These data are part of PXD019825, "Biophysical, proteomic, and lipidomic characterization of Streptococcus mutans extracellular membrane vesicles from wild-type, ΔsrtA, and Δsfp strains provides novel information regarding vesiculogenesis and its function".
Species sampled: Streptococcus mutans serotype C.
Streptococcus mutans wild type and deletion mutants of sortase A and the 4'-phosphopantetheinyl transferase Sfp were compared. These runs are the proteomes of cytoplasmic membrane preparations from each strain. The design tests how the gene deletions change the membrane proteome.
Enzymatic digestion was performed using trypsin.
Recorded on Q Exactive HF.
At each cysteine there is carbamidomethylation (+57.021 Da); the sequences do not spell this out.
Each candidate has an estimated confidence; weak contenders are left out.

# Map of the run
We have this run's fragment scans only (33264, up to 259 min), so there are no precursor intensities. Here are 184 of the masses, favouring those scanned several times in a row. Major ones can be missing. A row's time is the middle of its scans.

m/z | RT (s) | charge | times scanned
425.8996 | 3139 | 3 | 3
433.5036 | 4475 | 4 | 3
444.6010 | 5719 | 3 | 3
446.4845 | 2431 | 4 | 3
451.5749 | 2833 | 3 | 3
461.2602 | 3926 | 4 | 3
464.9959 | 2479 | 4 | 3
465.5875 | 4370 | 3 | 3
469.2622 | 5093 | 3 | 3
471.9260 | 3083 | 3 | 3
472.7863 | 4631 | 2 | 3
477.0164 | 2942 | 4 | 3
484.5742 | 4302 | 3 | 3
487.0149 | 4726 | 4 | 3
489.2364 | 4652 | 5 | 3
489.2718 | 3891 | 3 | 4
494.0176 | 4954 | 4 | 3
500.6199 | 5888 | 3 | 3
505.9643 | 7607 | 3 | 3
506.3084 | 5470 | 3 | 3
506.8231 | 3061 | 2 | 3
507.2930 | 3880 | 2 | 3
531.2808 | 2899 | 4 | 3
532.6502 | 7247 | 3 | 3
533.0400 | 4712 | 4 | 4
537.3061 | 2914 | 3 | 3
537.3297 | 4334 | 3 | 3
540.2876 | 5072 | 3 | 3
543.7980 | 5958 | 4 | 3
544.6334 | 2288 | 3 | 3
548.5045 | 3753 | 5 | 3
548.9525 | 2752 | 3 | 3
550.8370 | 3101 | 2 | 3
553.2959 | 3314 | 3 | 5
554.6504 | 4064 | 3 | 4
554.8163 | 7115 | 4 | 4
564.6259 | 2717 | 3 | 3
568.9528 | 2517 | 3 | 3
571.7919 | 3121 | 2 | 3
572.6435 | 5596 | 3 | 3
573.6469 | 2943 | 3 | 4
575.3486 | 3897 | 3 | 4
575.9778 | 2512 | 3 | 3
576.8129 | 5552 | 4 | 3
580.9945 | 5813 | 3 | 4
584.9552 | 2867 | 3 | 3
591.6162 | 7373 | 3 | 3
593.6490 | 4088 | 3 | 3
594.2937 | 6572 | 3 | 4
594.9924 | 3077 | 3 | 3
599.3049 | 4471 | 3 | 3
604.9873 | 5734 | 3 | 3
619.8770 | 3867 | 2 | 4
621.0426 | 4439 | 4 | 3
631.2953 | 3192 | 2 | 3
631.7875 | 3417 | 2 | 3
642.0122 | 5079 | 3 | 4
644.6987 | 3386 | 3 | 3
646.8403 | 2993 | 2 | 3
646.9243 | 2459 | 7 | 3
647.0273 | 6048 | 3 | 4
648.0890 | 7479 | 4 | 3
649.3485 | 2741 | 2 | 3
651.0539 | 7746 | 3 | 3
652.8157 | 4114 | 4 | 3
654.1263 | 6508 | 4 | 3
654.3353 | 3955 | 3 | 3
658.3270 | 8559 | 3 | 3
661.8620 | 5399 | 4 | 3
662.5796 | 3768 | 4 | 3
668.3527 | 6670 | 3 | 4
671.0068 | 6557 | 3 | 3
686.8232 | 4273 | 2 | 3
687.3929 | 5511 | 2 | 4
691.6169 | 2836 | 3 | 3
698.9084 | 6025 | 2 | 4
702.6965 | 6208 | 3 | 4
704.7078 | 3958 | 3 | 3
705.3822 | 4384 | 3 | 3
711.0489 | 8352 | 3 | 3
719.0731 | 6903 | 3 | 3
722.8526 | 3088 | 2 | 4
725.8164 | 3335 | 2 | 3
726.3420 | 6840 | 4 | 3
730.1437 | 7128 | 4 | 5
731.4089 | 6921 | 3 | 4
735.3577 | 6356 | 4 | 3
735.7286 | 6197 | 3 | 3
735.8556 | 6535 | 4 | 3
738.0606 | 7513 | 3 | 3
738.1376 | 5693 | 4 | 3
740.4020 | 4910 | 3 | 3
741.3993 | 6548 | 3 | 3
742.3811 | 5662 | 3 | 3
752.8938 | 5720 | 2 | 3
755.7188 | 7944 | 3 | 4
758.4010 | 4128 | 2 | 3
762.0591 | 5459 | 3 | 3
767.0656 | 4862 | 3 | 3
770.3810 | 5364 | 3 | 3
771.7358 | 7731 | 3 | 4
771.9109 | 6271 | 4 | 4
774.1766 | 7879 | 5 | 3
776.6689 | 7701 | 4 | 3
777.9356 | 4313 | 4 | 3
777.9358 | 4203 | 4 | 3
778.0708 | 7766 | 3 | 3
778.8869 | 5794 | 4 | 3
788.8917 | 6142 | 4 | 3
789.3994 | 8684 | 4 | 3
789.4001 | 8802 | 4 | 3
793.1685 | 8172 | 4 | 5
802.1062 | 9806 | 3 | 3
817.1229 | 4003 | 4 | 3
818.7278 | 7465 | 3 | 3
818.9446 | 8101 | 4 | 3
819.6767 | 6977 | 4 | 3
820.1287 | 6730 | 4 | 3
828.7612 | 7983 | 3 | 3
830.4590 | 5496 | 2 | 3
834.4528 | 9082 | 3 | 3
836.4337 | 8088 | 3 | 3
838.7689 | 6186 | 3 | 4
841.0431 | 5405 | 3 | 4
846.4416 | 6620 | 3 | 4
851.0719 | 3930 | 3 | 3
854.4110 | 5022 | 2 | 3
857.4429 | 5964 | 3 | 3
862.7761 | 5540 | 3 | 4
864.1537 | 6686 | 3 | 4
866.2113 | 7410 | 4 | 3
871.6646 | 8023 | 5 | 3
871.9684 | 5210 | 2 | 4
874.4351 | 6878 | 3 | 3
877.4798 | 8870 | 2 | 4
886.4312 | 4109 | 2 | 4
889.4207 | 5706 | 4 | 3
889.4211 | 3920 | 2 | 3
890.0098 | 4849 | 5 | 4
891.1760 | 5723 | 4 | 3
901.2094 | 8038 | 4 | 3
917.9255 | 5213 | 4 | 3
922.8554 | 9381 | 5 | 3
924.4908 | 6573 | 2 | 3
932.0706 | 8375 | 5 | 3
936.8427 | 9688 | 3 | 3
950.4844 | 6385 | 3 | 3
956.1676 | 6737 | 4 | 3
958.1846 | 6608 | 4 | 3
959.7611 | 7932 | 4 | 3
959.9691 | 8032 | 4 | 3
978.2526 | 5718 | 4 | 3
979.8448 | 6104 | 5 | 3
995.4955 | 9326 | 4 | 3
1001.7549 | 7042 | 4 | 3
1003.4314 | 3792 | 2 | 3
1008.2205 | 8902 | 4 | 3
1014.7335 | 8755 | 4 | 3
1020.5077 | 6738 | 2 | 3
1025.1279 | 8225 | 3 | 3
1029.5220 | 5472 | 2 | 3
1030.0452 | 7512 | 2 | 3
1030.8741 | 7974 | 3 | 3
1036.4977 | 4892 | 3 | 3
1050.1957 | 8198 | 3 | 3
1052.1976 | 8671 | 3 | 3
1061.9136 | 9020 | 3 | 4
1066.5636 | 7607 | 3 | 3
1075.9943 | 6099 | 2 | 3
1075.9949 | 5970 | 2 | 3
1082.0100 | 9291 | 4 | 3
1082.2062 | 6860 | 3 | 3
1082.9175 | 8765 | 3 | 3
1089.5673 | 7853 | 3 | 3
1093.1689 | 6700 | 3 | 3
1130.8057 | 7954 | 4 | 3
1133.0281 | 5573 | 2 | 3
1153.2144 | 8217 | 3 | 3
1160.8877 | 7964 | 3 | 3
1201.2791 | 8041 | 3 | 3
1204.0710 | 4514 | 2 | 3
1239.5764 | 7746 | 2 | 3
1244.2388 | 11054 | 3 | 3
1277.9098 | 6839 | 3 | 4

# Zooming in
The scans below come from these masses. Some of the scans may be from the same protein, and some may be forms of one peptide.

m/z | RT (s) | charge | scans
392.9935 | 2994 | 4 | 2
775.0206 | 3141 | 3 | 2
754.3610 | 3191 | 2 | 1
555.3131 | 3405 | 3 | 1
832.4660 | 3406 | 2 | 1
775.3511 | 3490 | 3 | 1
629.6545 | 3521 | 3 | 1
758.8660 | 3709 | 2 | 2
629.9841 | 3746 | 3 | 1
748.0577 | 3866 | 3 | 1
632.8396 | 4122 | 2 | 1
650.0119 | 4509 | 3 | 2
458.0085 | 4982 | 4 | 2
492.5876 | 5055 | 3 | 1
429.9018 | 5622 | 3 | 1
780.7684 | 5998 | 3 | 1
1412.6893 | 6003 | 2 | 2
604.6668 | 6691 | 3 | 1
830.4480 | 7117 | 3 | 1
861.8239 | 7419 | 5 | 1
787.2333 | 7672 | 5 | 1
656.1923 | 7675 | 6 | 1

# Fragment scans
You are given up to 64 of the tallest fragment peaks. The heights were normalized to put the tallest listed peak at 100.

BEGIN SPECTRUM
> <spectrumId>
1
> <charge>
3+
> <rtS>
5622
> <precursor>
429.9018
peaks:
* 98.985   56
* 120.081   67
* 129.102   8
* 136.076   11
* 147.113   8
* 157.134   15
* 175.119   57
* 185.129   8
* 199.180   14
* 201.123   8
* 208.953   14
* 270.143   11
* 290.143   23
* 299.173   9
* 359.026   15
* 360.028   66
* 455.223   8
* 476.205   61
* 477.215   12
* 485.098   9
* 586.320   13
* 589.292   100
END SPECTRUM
Proposed peptide: SSLINAILGEDR (0.90)
Ions assigned:
157.134 → internal AI-CO
175.119 → y1
185.129 → internal AI
201.123 → internal SL
270.143 → b3-H2O
290.143 → y2
299.173 → internal INA
476.205 → y4
586.320 → b6
589.292 → y5

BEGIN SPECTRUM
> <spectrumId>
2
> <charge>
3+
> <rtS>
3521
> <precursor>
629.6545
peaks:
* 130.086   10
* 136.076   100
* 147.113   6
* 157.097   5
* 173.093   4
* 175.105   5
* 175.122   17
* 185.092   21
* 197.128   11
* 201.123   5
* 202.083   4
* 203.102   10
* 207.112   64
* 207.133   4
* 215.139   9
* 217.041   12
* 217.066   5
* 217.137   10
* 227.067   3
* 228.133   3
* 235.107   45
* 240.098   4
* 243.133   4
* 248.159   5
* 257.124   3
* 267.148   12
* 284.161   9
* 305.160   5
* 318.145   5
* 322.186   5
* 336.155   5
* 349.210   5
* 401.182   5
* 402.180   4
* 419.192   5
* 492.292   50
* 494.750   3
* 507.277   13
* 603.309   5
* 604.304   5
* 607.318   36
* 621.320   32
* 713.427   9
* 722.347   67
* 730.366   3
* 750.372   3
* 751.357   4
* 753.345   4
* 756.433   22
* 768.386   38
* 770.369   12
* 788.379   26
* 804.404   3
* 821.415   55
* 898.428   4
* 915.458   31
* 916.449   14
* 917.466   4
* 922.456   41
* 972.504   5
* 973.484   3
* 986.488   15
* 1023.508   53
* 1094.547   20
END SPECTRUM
Proposed peptide: EIKTNSDLAFFNGTTTK (0.99)
Ions assigned:
130.086 → y1-NH3
147.113 → y1
175.105 → y3^2
215.139 → a2
243.133 → b2
248.159 → y2
349.210 → y3
507.277 → y5
603.309 → y6-H2O
621.320 → y6
750.372 → y7-H2O
751.357 → y7-NH3
768.386 → y7
770.369 → b7-H2O
788.379 → b7
898.428 → y8-NH3
915.458 → y8
972.504 → b9
986.488 → y9

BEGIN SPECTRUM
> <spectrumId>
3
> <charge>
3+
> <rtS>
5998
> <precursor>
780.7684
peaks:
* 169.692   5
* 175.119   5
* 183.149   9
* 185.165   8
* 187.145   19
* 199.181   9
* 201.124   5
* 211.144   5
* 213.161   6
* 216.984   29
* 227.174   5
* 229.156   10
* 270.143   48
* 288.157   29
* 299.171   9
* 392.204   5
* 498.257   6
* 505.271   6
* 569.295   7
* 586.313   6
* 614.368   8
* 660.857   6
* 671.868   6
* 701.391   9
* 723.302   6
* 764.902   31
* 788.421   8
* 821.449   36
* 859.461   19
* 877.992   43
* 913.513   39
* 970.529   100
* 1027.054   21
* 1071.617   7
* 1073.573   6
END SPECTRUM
Proposed peptide: SSLINAILGEDRVIASPVAGTTR (0.99)
Ions assigned:
175.119 → y1
185.165 → internal VI-CO
199.181 → internal LI-CO
201.124 → internal SL
213.161 → internal VI
227.174 → internal LI
270.143 → b3-H2O
288.157 → b3
299.171 → internal INA
498.257 → b5-NH3
505.271 → y5
569.295 → b6-NH3
586.313 → b6
614.368 → y12^2
671.868 → y13^2
701.391 → y7
764.902 → y15^2
788.421 → y8
821.449 → y16^2
859.461 → y9
877.992 → y17^2
913.513 → y18^2
970.529 → y19^2
1027.054 → y20^2
1071.617 → y11

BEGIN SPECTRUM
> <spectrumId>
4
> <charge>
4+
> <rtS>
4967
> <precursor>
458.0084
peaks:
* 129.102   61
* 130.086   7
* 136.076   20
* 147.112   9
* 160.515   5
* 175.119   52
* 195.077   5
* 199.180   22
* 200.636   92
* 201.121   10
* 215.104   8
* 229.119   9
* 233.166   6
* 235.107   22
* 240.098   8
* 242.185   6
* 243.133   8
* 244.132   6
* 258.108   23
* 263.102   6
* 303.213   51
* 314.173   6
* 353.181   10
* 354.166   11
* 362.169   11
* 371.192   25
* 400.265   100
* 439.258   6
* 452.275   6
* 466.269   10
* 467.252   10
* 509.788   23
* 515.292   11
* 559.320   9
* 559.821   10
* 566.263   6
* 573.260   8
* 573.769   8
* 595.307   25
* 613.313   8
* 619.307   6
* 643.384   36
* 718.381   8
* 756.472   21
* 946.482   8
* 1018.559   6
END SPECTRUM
Proposed peptide: QELIEVVDFLKDPKR (0.99)
Ions assigned:
175.119 → y1
200.636 → y3^2
201.121 → internal EV-CO
215.104 → internal VD
229.119 → internal EV
235.107 → internal DF-CO
240.098 → b2-H2O
242.185 → internal LK
243.133 → internal EL
258.108 → b2
263.102 → internal DF
303.213 → y2
314.173 → internal VVD
353.181 → b3-H2O
354.166 → b3-NH3
362.169 → internal VDF
371.192 → b3
400.265 → y3
452.275 → y7^2
466.269 → b4-H2O
467.252 → b4-NH3
509.788 → y8^2
515.292 → y4
559.320 → y9^2
559.821 → y9^2+i
595.307 → b5-H2O
613.313 → b5
643.384 → y5
756.472 → y6
1018.559 → y8

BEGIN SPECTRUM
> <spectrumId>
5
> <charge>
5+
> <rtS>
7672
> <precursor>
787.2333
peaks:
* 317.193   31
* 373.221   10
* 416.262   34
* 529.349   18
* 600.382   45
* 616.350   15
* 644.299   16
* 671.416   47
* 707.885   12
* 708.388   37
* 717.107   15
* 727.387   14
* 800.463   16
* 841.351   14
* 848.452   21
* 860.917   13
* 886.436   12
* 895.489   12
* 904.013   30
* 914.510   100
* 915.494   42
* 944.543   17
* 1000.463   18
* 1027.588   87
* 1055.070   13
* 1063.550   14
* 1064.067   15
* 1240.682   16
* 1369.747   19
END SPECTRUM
Proposed peptide: NKPLASDVNLKVVAQQTPGFVGADLENVLNEAALVAAR (0.90)
Ions assigned:
317.193 → y3
416.262 → y4
529.349 → y5
600.382 → y6
671.416 → y7
800.463 → y8
895.489 → b17-NH3^2
904.013 → b17^2
914.510 → y9
1027.588 → y10
1055.070 → y21-NH3^2
1063.550 → y21^2
1240.682 → y12
1369.747 → y13

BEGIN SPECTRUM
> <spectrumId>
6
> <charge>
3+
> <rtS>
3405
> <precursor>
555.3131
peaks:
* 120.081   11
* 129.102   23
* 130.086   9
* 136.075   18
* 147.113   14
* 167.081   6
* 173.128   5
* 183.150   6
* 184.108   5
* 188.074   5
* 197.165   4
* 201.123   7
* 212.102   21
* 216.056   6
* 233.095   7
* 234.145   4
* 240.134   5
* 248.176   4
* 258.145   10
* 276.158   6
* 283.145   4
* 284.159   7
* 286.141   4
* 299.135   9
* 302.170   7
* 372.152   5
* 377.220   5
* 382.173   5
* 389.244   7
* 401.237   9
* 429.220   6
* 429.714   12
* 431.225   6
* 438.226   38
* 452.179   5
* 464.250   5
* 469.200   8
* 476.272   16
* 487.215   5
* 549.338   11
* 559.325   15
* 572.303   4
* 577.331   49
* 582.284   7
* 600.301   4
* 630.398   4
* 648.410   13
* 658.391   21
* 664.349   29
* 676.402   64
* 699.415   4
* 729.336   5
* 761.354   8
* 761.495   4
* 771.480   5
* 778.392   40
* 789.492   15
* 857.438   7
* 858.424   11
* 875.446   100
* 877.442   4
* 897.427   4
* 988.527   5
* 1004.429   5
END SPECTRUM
Proposed peptide: KFTSIVLPNSTSIEK (0.99)
Ions assigned:
120.081 → Imm-F
129.102 → y1-H2O
130.086 → y1-NH3
147.113 → y1
173.128 → internal SI-CO
184.108 → internal PN-CO
201.123 → internal SI
212.102 → internal PN
248.176 → a2
258.145 → y2-H2O
276.158 → y2
284.159 → internal TSI-H2O
299.135 → internal PNS
302.170 → internal TSI
377.220 → b3
389.244 → y3
401.237 → internal TSIV
429.220 → y8-H2O^2
429.714 → y8-NH3^2
438.226 → y8^2
464.250 → b4
476.272 → y4
487.215 → internal PNSTS
549.338 → a5
559.325 → b5-H2O
577.331 → b5
600.301 → internal PNSTSI
648.410 → a6
658.391 → b6-H2O
664.349 → y6
676.402 → b6
761.495 → a7
771.480 → b7-H2O
778.392 → y7
789.492 → b7
857.438 → y8-H2O
858.424 → y8-NH3
875.446 → y8
988.527 → y9

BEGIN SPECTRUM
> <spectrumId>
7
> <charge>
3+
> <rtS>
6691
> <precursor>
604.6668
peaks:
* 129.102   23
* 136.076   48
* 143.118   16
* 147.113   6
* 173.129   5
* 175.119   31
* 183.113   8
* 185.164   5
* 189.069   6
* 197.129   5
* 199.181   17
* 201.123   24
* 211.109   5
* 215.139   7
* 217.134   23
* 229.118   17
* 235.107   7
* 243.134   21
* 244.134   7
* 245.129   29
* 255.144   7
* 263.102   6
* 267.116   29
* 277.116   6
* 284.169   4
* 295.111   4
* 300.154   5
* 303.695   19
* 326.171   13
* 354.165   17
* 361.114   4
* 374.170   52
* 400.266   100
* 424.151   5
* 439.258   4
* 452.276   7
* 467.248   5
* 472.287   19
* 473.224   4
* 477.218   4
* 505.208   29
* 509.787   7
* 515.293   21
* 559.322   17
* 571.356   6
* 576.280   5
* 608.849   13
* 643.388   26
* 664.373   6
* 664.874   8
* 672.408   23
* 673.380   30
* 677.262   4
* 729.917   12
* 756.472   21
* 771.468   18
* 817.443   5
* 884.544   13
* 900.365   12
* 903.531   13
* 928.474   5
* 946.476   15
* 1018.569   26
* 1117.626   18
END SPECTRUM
Compared with scan 4, the neutral mass is about 17.03 Da lighter. The peaks in common include that scan's y3, y4, y5, y6, y7^2, y8, y8^2 and y9^2. Moved by the same mass: scan 4's b3 to 354.165.
Proposed peptide: (-17.03)-QELIEVVDFLKDPKR (0.99)
Ions assigned:
175.119 → y1
201.123 → internal EV-CO
211.109 → internal EV-H2O
215.139 → internal EL-CO
229.118 → internal EV
235.107 → internal DF-CO
243.134 → internal EL
263.102 → internal DF
326.171 → a3
354.165 → b3
400.266 → y3
452.276 → y7^2
467.248 → b4
509.787 → y8^2
515.293 → y4
559.322 → y9^2
608.849 → y10^2
643.388 → y5
664.373 → y11-H2O^2
664.874 → y11-H2O^2+i
673.380 → y11^2
729.917 → y12^2
756.472 → y6
903.531 → y7
1018.569 → y8
1117.626 → y9

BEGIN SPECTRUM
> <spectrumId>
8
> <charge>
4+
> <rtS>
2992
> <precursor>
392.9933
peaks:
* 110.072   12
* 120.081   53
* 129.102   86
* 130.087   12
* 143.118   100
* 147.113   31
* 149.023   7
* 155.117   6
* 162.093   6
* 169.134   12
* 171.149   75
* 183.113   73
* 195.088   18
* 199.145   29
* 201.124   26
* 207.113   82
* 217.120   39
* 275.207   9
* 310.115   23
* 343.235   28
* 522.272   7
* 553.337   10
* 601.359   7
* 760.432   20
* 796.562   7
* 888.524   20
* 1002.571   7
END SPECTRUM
Proposed peptide: GIVVVVNKWDAIKK (0.90)
Ions assigned:
129.102 → y1-H2O
130.087 → y1-NH3
143.118 → a2
147.113 → y1
275.207 → y2
760.432 → y6
888.524 → y7
1002.571 → y8

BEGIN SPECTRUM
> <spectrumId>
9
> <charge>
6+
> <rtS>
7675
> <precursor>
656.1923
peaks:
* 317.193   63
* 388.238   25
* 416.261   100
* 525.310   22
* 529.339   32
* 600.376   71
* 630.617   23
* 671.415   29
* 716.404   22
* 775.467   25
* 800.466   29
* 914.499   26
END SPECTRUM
The same neutral mass as scan 5, in a different charge state and at about the same time. The peaks in common include that scan's y3, y4, y5, y6, y7, y8 and y9.
Proposed peptide: NKPLASDVNLKVVAQQTPGFVGADLENVLNEAALVAAR (0.60)
Ions assigned:
317.193 → y3
416.261 → y4
529.339 → y5
600.376 → y6
671.415 → y7
716.404 → b14-H2O^2
800.466 → y8
914.499 → y9

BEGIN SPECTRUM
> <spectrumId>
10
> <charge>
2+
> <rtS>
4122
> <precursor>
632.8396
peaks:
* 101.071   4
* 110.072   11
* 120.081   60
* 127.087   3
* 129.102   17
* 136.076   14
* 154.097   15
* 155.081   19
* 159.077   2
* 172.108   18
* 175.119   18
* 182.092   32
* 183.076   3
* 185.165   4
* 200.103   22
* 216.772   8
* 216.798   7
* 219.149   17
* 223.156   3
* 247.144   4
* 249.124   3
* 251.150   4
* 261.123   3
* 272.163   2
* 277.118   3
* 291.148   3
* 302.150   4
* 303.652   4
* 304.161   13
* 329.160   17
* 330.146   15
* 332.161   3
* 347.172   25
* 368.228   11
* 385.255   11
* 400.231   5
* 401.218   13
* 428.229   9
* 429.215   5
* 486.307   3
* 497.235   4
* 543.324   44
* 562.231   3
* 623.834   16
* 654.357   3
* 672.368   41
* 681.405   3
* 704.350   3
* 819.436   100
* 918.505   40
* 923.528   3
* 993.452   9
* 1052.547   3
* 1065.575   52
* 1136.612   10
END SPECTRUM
Proposed peptide: QAFVFEGTPIR (0.99)
Ions assigned:
101.071 → a1
120.081 → Imm-F
159.077 → internal GT
172.108 → a2
175.119 → y1
182.092 → b2-H2O
183.076 → b2-NH3
200.103 → b2
219.149 → internal FV-CO
247.144 → internal FV
249.124 → internal FE-CO
272.163 → y5^2
277.118 → internal FE
329.160 → b3-H2O
330.146 → b3-NH3
347.172 → b3
368.228 → y3-NH3
385.255 → y3
401.218 → y7-H2O^2
428.229 → b4-H2O
429.215 → b4-NH3
486.307 → y4
543.324 → y5
623.834 → precursor-H2O^2
654.357 → y6-H2O
672.368 → y6
819.436 → y7
918.505 → y8
1065.575 → y9
1136.612 → y10

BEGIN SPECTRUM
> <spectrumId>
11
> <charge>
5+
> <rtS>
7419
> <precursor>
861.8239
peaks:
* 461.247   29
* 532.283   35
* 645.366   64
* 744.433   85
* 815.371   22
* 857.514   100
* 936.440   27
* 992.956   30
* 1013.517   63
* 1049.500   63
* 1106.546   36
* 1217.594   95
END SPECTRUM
Proposed peptide: RGAGMGGGNDEREQTLNQLLIEMDGFEGNENIIVIAATNR via the M+2 peak (0.50)
Ions assigned:
461.247 → y4
532.283 → y5
645.366 → y6
744.433 → y7
815.371 → b16^2
857.514 → y8
936.440 → b18^2
992.956 → b19^2
1049.500 → b20^2

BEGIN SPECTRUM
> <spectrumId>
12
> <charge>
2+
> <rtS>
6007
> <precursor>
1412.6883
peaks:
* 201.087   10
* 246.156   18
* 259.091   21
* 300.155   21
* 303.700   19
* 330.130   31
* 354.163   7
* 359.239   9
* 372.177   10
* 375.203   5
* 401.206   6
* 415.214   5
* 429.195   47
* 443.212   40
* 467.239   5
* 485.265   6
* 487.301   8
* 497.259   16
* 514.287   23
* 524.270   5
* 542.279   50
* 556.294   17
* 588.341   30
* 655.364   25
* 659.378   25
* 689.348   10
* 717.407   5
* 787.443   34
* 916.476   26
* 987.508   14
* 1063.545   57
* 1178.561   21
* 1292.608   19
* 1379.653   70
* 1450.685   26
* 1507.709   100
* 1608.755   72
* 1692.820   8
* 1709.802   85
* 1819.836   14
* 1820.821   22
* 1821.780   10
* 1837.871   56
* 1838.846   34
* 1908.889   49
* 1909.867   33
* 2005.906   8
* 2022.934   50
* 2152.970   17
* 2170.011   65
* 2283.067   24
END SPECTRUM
Proposed peptide: VAEEIIFNAQTTGASNDFEQATQLAR (0.99)
Ions assigned:
201.087 → internal AE
246.156 → y2
259.091 → internal EE
300.155 → b3
330.130 → internal AEE
354.163 → internal EEI-H2O
359.239 → y3
372.177 → internal EEI
375.203 → internal IFN
429.195 → b4
443.212 → internal AEEI
487.301 → y4
514.287 → a5
524.270 → b5-H2O
542.279 → b5
588.341 → y5
655.364 → b6
659.378 → y6
787.443 → y7
916.476 → b8
987.508 → b9
1063.545 → y9
1178.561 → y10
1292.608 → y11
1379.653 → y12
1450.685 → y13
1507.709 → y14
1608.755 → y15
1709.802 → y16
1819.836 → y17-H2O
1820.821 → y17-NH3
1837.871 → y17
1908.889 → b18
2005.906 → y19-NH3
2022.934 → y19
2152.970 → y20-NH3
2170.011 → y20
2283.067 → y21

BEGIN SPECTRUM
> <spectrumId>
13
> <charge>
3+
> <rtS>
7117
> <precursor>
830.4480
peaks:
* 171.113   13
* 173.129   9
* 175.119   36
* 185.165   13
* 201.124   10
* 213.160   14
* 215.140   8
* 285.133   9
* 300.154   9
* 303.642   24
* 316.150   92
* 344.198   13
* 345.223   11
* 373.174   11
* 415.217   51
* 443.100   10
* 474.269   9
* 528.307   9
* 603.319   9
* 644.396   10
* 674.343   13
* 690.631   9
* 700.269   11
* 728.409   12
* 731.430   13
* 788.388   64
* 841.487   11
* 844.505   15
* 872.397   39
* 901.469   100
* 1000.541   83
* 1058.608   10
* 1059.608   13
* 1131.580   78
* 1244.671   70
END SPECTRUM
Proposed peptide: AM(+15.99)RAIDRSDIVLMVLNAEEGIR via the M+1 peak (0.90)
Ions assigned:
171.113 → internal GI
175.119 → y1
185.165 → internal IV-CO
213.160 → internal IV
300.154 → internal AID
316.150 → internal SDI
344.198 → internal VLM
345.223 → y3
415.217 → internal SDIV
474.269 → y4
603.319 → y5
674.343 → y6
788.388 → y7
901.469 → y8
1000.541 → y9
1131.580 → y10
1244.671 → y11

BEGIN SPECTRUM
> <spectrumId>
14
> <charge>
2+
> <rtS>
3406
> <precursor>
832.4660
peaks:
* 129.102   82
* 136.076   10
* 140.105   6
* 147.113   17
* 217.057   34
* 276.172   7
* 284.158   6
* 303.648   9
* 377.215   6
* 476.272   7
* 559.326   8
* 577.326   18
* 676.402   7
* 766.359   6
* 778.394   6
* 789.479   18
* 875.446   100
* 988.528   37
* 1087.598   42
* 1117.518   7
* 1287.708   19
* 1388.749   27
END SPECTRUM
Same neutral mass as scan 6, in a different charge state and at about the same time. The peaks in common include scan 6's b5, b6, b7, y1, y4, y7, y8 and y9.
Proposed peptide: KFTSIVLPNSTSIEK (0.99)
Ions assigned:
129.102 → y1-H2O
147.113 → y1
276.172 → b2
377.215 → b3
476.272 → y4
559.326 → b5-H2O
577.326 → b5
676.402 → b6
778.394 → y7
789.479 → b7
875.446 → y8
988.528 → y9
1087.598 → b10
1287.708 → y12
1388.749 → y13

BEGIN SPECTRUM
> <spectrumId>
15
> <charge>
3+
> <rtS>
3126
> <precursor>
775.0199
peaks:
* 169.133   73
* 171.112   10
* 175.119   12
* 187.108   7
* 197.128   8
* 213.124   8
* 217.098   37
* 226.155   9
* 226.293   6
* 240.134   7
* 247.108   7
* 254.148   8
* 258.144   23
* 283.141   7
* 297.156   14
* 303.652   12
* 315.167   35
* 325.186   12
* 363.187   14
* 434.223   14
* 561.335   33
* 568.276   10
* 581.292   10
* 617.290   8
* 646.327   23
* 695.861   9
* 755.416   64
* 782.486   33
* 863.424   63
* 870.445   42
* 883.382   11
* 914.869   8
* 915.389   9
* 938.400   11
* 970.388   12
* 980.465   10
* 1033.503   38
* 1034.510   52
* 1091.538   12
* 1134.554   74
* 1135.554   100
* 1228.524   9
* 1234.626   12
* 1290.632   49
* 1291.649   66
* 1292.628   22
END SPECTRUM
Proposed peptide: LGPVQYEGNHSMM(+15.99)PGQFASEK (0.45); LGPVQYEGNHSM(+15.99)MPGQFASEK (0.45)
The site of the modification is ambiguous.
Ions assigned for the leading candidate:
171.112 → b2
258.144 → y2-H2O
363.187 → y3
434.223 → y4
581.292 → y5
863.424 → y8
914.869 → y16^2
970.388 → y17-NH3^2
1228.524 → y11

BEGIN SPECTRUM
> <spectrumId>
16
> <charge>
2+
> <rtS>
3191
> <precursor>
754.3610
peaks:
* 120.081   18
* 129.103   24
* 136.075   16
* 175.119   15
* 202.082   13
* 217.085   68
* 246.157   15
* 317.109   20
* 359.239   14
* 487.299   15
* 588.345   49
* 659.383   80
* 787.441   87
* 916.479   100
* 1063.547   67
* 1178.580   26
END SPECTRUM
Compared with scan 12, this peptide measures about 1316.65 Da lighter. Recurring here: scan 12's y2, y3, y4, y5, y6, y7, y9 and y10.
Proposed peptide: GASNDFEQATQLAR (0.99)
Ions assigned:
120.081 → Imm-F
175.119 → y1
202.082 → internal SN
246.157 → y2
317.109 → internal SND
359.239 → y3
487.299 → y4
588.345 → y5
659.383 → y6
787.441 → y7
916.479 → y8
1063.547 → y9
1178.580 → y10

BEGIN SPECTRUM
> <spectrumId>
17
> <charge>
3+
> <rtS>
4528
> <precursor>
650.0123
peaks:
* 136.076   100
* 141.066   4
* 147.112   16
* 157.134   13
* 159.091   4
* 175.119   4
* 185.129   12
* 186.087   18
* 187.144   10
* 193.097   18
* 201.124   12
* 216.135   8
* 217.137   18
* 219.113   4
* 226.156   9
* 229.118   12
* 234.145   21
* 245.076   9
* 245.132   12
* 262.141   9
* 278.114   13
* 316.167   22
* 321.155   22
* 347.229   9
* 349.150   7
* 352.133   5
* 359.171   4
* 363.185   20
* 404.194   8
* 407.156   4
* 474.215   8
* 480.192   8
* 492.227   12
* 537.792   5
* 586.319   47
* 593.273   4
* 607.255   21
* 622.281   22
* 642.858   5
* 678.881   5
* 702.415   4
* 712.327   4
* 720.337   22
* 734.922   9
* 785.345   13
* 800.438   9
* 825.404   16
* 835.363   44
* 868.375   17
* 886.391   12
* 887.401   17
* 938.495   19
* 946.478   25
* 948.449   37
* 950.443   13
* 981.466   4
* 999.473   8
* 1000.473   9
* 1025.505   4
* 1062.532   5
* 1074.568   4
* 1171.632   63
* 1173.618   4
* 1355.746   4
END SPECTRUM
Proposed peptide: AGGYMIALPKEDQNLLSK (0.99)
Ions assigned:
136.076 → Imm-Y
147.112 → y1
186.087 → b3
216.135 → y2-H2O
234.145 → y2
278.114 → internal GGY
316.167 → internal MIA
321.155 → a4
347.229 → y3
349.150 → b4
352.133 → internal GYM
480.192 → b5
537.792 → y9^2
586.319 → y10^2
593.273 → b6
642.858 → y11^2
702.415 → y6
712.327 → internal PKEDQN
734.922 → y13^2
800.438 → y14^2
946.478 → y8
1074.568 → y9
1171.632 → y10
1355.746 → y12
Probably mixed in: SKGDYAYTILDLDETDK, 3+, precursor 649.65. Ions: y2 262.141, y3 363.185, y4 492.227, y5 607.255, b6 622.281, y6 720.337, b7 785.345, y7 835.363, b8 886.391, y8 948.449, b9 999.473

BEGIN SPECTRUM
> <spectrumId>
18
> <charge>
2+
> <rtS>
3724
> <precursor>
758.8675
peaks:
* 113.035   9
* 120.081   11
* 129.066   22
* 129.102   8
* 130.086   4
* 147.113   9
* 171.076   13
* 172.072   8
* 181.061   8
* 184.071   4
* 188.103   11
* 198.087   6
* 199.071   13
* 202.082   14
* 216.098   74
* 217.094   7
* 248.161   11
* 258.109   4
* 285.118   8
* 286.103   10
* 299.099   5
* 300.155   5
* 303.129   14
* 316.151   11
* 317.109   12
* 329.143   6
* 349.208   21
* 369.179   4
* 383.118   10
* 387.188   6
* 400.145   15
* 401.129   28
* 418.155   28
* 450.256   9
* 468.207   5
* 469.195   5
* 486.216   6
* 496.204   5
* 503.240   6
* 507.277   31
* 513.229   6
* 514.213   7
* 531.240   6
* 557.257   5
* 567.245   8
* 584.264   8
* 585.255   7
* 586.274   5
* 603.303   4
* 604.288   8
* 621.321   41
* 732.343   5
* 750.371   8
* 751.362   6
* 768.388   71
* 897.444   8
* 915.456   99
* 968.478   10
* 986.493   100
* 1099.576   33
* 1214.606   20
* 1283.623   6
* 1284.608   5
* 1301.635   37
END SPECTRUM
Relative to scan 2, this peptide measures about 370.22 Da lighter. The peaks in common include scan 2's y1, y2, y3, y5, y6, y7, y8 and y9. Moved by the same mass: that scan's b7 to 418.155 (b4 here).
Proposed peptide: TNSDLAFFNGTTTK (0.99)
Ions assigned:
120.081 → Imm-F
129.102 → y1-H2O
130.086 → y1-NH3
147.113 → y1
172.072 → internal NG
184.071 → internal NS-H2O
188.103 → a2
198.087 → b2-H2O
199.071 → b2-NH3
202.082 → internal NS
216.098 → b2
248.161 → y2
285.118 → b3-H2O
286.103 → b3-NH3
299.099 → internal NSD-H2O
300.155 → internal DLA
303.129 → b3
316.151 → internal SDL
317.109 → internal NSD
349.208 → y3
387.188 → internal SDLA
400.145 → b4-H2O
401.129 → b4-NH3
418.155 → b4
450.256 → y4
507.277 → y5
513.229 → b5-H2O
514.213 → b5-NH3
531.240 → b5
584.264 → b6-H2O
585.255 → b6-NH3
603.303 → y6-H2O
604.288 → y6-NH3
621.321 → y6
750.371 → y7-H2O
751.362 → y7-NH3
768.388 → y7
897.444 → y8-H2O
915.456 → y8
968.478 → y9-H2O
986.493 → y9
1099.576 → y10
1214.606 → y11
1283.623 → y12-H2O
1284.608 → y12-NH3
1301.635 → y12

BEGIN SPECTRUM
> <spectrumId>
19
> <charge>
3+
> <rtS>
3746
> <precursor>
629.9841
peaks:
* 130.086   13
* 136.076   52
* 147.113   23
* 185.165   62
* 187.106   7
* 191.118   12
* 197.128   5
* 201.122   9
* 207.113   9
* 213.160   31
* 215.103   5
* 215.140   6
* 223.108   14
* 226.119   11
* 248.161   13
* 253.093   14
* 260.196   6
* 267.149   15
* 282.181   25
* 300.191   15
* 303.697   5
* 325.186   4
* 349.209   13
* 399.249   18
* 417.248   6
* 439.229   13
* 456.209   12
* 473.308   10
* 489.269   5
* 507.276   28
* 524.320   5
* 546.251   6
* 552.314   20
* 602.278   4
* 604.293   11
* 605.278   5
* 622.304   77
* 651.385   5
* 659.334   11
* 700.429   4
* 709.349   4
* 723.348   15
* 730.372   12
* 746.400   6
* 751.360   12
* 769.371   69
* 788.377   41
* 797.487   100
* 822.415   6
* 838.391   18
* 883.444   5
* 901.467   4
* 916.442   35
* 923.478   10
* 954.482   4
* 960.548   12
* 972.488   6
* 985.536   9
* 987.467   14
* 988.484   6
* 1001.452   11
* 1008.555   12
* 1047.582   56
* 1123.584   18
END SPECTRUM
Compared with scan 2, this peptide measures about 0.99 Da heavier. The peaks in common include scan 2's b7, b9, y1, y2, y3 and y5. Shifted by that mass: scan 2's y6 to 622.304, y7 to 769.371, y8 to 916.442, y9 to 987.467.
Proposed peptide: EIKTNSDLAFFN(+0.98)GTTTK (0.99)
Ions assigned:
130.086 → y1-NH3
147.113 → y1
215.140 → a2
248.161 → y2
349.209 → y3
489.269 → y5-H2O
507.276 → y5
604.293 → y6-H2O
605.278 → y6-NH3
622.304 → y6
751.360 → y7-H2O
769.371 → y7
788.377 → b7
883.444 → b8-H2O
901.467 → b8
916.442 → y8
954.482 → b9-H2O
972.488 → b9
987.467 → y9

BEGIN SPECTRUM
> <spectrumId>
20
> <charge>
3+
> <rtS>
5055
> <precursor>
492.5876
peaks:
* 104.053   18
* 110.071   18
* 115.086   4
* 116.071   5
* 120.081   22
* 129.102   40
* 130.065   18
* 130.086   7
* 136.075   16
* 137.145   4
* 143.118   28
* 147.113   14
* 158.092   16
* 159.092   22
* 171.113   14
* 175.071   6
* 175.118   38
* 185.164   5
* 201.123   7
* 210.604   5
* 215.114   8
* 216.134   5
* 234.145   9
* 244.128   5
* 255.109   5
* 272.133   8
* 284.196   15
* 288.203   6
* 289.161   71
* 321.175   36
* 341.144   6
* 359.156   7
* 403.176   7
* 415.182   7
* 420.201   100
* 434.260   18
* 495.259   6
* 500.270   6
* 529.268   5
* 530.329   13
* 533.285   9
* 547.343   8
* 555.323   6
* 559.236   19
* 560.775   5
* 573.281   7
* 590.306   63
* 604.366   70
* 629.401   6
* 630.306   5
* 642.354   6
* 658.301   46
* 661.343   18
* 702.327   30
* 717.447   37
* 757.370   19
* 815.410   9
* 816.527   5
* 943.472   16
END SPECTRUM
Proposed peptide: SDLKEQ(+0.98)LAGLMGGR (0.90)
Ions assigned:
104.053 → Imm-M
143.118 → internal GL-CO
158.092 → y1-NH3
171.113 → internal GL
175.071 → a2
175.118 → y1
210.604 → y4^2
215.114 → y2-NH3
272.133 → y3-NH3
289.161 → y3
403.176 → y4-NH3
420.201 → y4
500.270 → internal LKEQ(+0.98)
533.285 → y5
573.281 → b5
590.306 → y6
661.343 → y7
702.327 → b6
815.410 → b7
943.472 → b9

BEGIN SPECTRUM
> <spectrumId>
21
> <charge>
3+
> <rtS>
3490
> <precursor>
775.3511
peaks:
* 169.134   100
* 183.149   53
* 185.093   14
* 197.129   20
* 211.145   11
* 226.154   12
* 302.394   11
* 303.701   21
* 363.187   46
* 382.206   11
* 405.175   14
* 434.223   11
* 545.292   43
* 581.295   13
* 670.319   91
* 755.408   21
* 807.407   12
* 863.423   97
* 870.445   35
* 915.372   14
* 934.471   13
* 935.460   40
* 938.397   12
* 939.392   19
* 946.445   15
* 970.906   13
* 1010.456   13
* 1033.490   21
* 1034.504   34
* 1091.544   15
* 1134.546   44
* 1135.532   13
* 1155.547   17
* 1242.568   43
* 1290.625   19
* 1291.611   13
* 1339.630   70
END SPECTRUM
Proposed peptide: LGPVQYEGN(+0.98)HSMM(+15.99)PGQFASEK (0.80); LGPVQYEGNHSMM(+15.99)PGQFASEK via the M+1 peak (0.05)
A deamidated peptide is hard to tell from a heavier isotope of the unmodified one.
Ions assigned for the leading candidate:
363.187 → y3
434.223 → y4
581.295 → y5
863.423 → y8
915.372 → y16^2
1010.456 → y9

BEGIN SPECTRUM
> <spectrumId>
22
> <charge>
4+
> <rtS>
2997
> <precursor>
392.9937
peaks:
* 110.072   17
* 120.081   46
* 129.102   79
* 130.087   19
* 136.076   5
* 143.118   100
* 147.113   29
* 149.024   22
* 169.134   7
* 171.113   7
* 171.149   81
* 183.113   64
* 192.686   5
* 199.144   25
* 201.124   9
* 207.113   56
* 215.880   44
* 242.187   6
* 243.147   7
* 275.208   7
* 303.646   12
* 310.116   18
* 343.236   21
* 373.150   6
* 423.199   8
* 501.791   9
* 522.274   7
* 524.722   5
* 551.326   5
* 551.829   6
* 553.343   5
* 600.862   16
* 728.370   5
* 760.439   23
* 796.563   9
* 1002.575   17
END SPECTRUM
Same precursor as scan 8 and at about the same time. Recurring here: scan 8's y1, y2, y6 and y8.
Proposed peptide: GIVVVVNKWDAIKK (0.99)
Ions assigned:
129.102 → y1-H2O
130.087 → y1-NH3
143.118 → a2
147.113 → y1
171.113 → b2
242.187 → a3
275.208 → y2
373.150 → internal WDA
501.791 → y8^2
551.326 → y9^2
551.829 → y9^2+i
600.862 → y10^2
760.439 → y6
1002.575 → y8

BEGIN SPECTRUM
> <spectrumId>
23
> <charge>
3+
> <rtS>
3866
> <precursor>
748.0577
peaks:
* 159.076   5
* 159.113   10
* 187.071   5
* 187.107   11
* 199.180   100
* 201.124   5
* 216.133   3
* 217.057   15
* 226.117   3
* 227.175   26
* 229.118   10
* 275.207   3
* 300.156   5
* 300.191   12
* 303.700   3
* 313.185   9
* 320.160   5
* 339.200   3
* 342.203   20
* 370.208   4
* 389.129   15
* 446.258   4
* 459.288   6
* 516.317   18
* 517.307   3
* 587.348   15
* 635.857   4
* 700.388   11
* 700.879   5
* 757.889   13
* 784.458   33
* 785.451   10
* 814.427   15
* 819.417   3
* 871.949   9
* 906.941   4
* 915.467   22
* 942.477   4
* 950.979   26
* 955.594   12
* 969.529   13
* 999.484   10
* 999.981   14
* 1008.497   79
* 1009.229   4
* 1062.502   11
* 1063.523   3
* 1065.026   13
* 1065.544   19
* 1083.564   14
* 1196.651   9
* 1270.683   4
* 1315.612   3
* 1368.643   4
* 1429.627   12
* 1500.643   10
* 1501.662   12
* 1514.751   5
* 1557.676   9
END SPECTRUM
Proposed peptide: IIDASDIDEAEDRVIAGPSKK (0.99)
Ions assigned:
159.076 → internal AS
187.071 → internal DA
199.180 → a2
201.124 → internal ID-CO
216.133 → internal SK
226.117 → internal AGP
227.175 → b2
229.118 → internal ID
275.207 → y2
300.156 → internal IDA
313.185 → internal PSK
339.200 → internal IAGP
342.203 → b3
370.208 → internal GPSK
389.129 → internal DASD
459.288 → y4
516.317 → y5
587.348 → y6
635.857 → y12^2
700.388 → y13^2
757.889 → y14^2
814.427 → y15^2
819.417 → b15-H2O^2
871.949 → y16^2
906.941 → y17-NH3^2
915.467 → y17^2
942.477 → y18-NH3^2
950.979 → y18^2
955.594 → y9
999.484 → y19-H2O^2
999.981 → y19-NH3^2
1008.497 → y19^2
1065.026 → y20^2
1514.751 → y14

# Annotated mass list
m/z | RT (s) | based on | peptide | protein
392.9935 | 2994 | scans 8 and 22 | GIVVVVNKWDAIKK | der
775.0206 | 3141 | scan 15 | LGPVQYEGNHSMM(+15.99)PGQFASEK (site uncertain) | ftsH
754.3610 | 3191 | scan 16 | GASNDFEQATQLAR | ftsH
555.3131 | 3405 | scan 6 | KFTSIVLPNSTSIEK | ftsH
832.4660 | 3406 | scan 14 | KFTSIVLPNSTSIEK | ftsH
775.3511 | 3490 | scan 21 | LGPVQYEGN(+0.98)HSMM(+15.99)PGQFASEK (uncertain) | ftsH
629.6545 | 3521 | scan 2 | EIKTNSDLAFFNGTTTK | ftsH
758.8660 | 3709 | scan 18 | TNSDLAFFNGTTTK | ftsH
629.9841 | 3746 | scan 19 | EIKTNSDLAFFN(+0.98)GTTTK | ftsH
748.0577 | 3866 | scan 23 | IIDASDIDEAEDRVIAGPSKK | ftsH
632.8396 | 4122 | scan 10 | QAFVFEGTPIR | der
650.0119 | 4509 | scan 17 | AGGYMIALPKEDQNLLSK | ftsH
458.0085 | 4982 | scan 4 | QELIEVVDFLKDPKR | ftsH
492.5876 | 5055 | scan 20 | SDLKEQ(+0.98)LAGLMGGR | ftsH
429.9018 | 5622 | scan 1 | SSLINAILGEDR | der
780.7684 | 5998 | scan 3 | SSLINAILGEDRVIASPVAGTTR | der
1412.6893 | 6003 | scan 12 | VAEEIIFNAQTTGASNDFEQATQLAR | ftsH
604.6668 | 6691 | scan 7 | (-17.03)-QELIEVVDFLKDPKR | ftsH
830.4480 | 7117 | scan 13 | AM(+15.99)RAIDRSDIVLMVLNAEEGIR via the M+1 peak | der
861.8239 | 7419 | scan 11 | RGAGMGGGNDEREQTLNQLLIEMDGFEGNENIIVIAATNR via the M+2 peak (uncertain) | ftsH, if the peptide is right
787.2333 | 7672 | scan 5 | NKPLASDVNLKVVAQQTPGFVGADLENVLNEAALVAAR | ftsH
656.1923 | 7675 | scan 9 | NKPLASDVNLKVVAQQTPGFVGADLENVLNEAALVAAR (uncertain) | ftsH, if the peptide is right

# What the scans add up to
- Scans 1, 3, 8, 10, 13 and 22: 5 peptides of GTPase Der (der, Q8DS90). These scans cover residues 188-210, 251-272, 288-301 and 419-429 of its 436 residues.
- Scans 2, 4, 5, 6, 7, 12, 14, 15, 16, 17, 18, 19, 20, 21 and 23: 11 peptides of ATP-dependent zinc metalloprotease FtsH (ftsH, Q8DWM7). These scans cover residues 78-94, 97-111, 196-210, 371-408, 413-433, 476-533 and 545-565 of its 656 residues. Scans 9 and 11 may belong here too.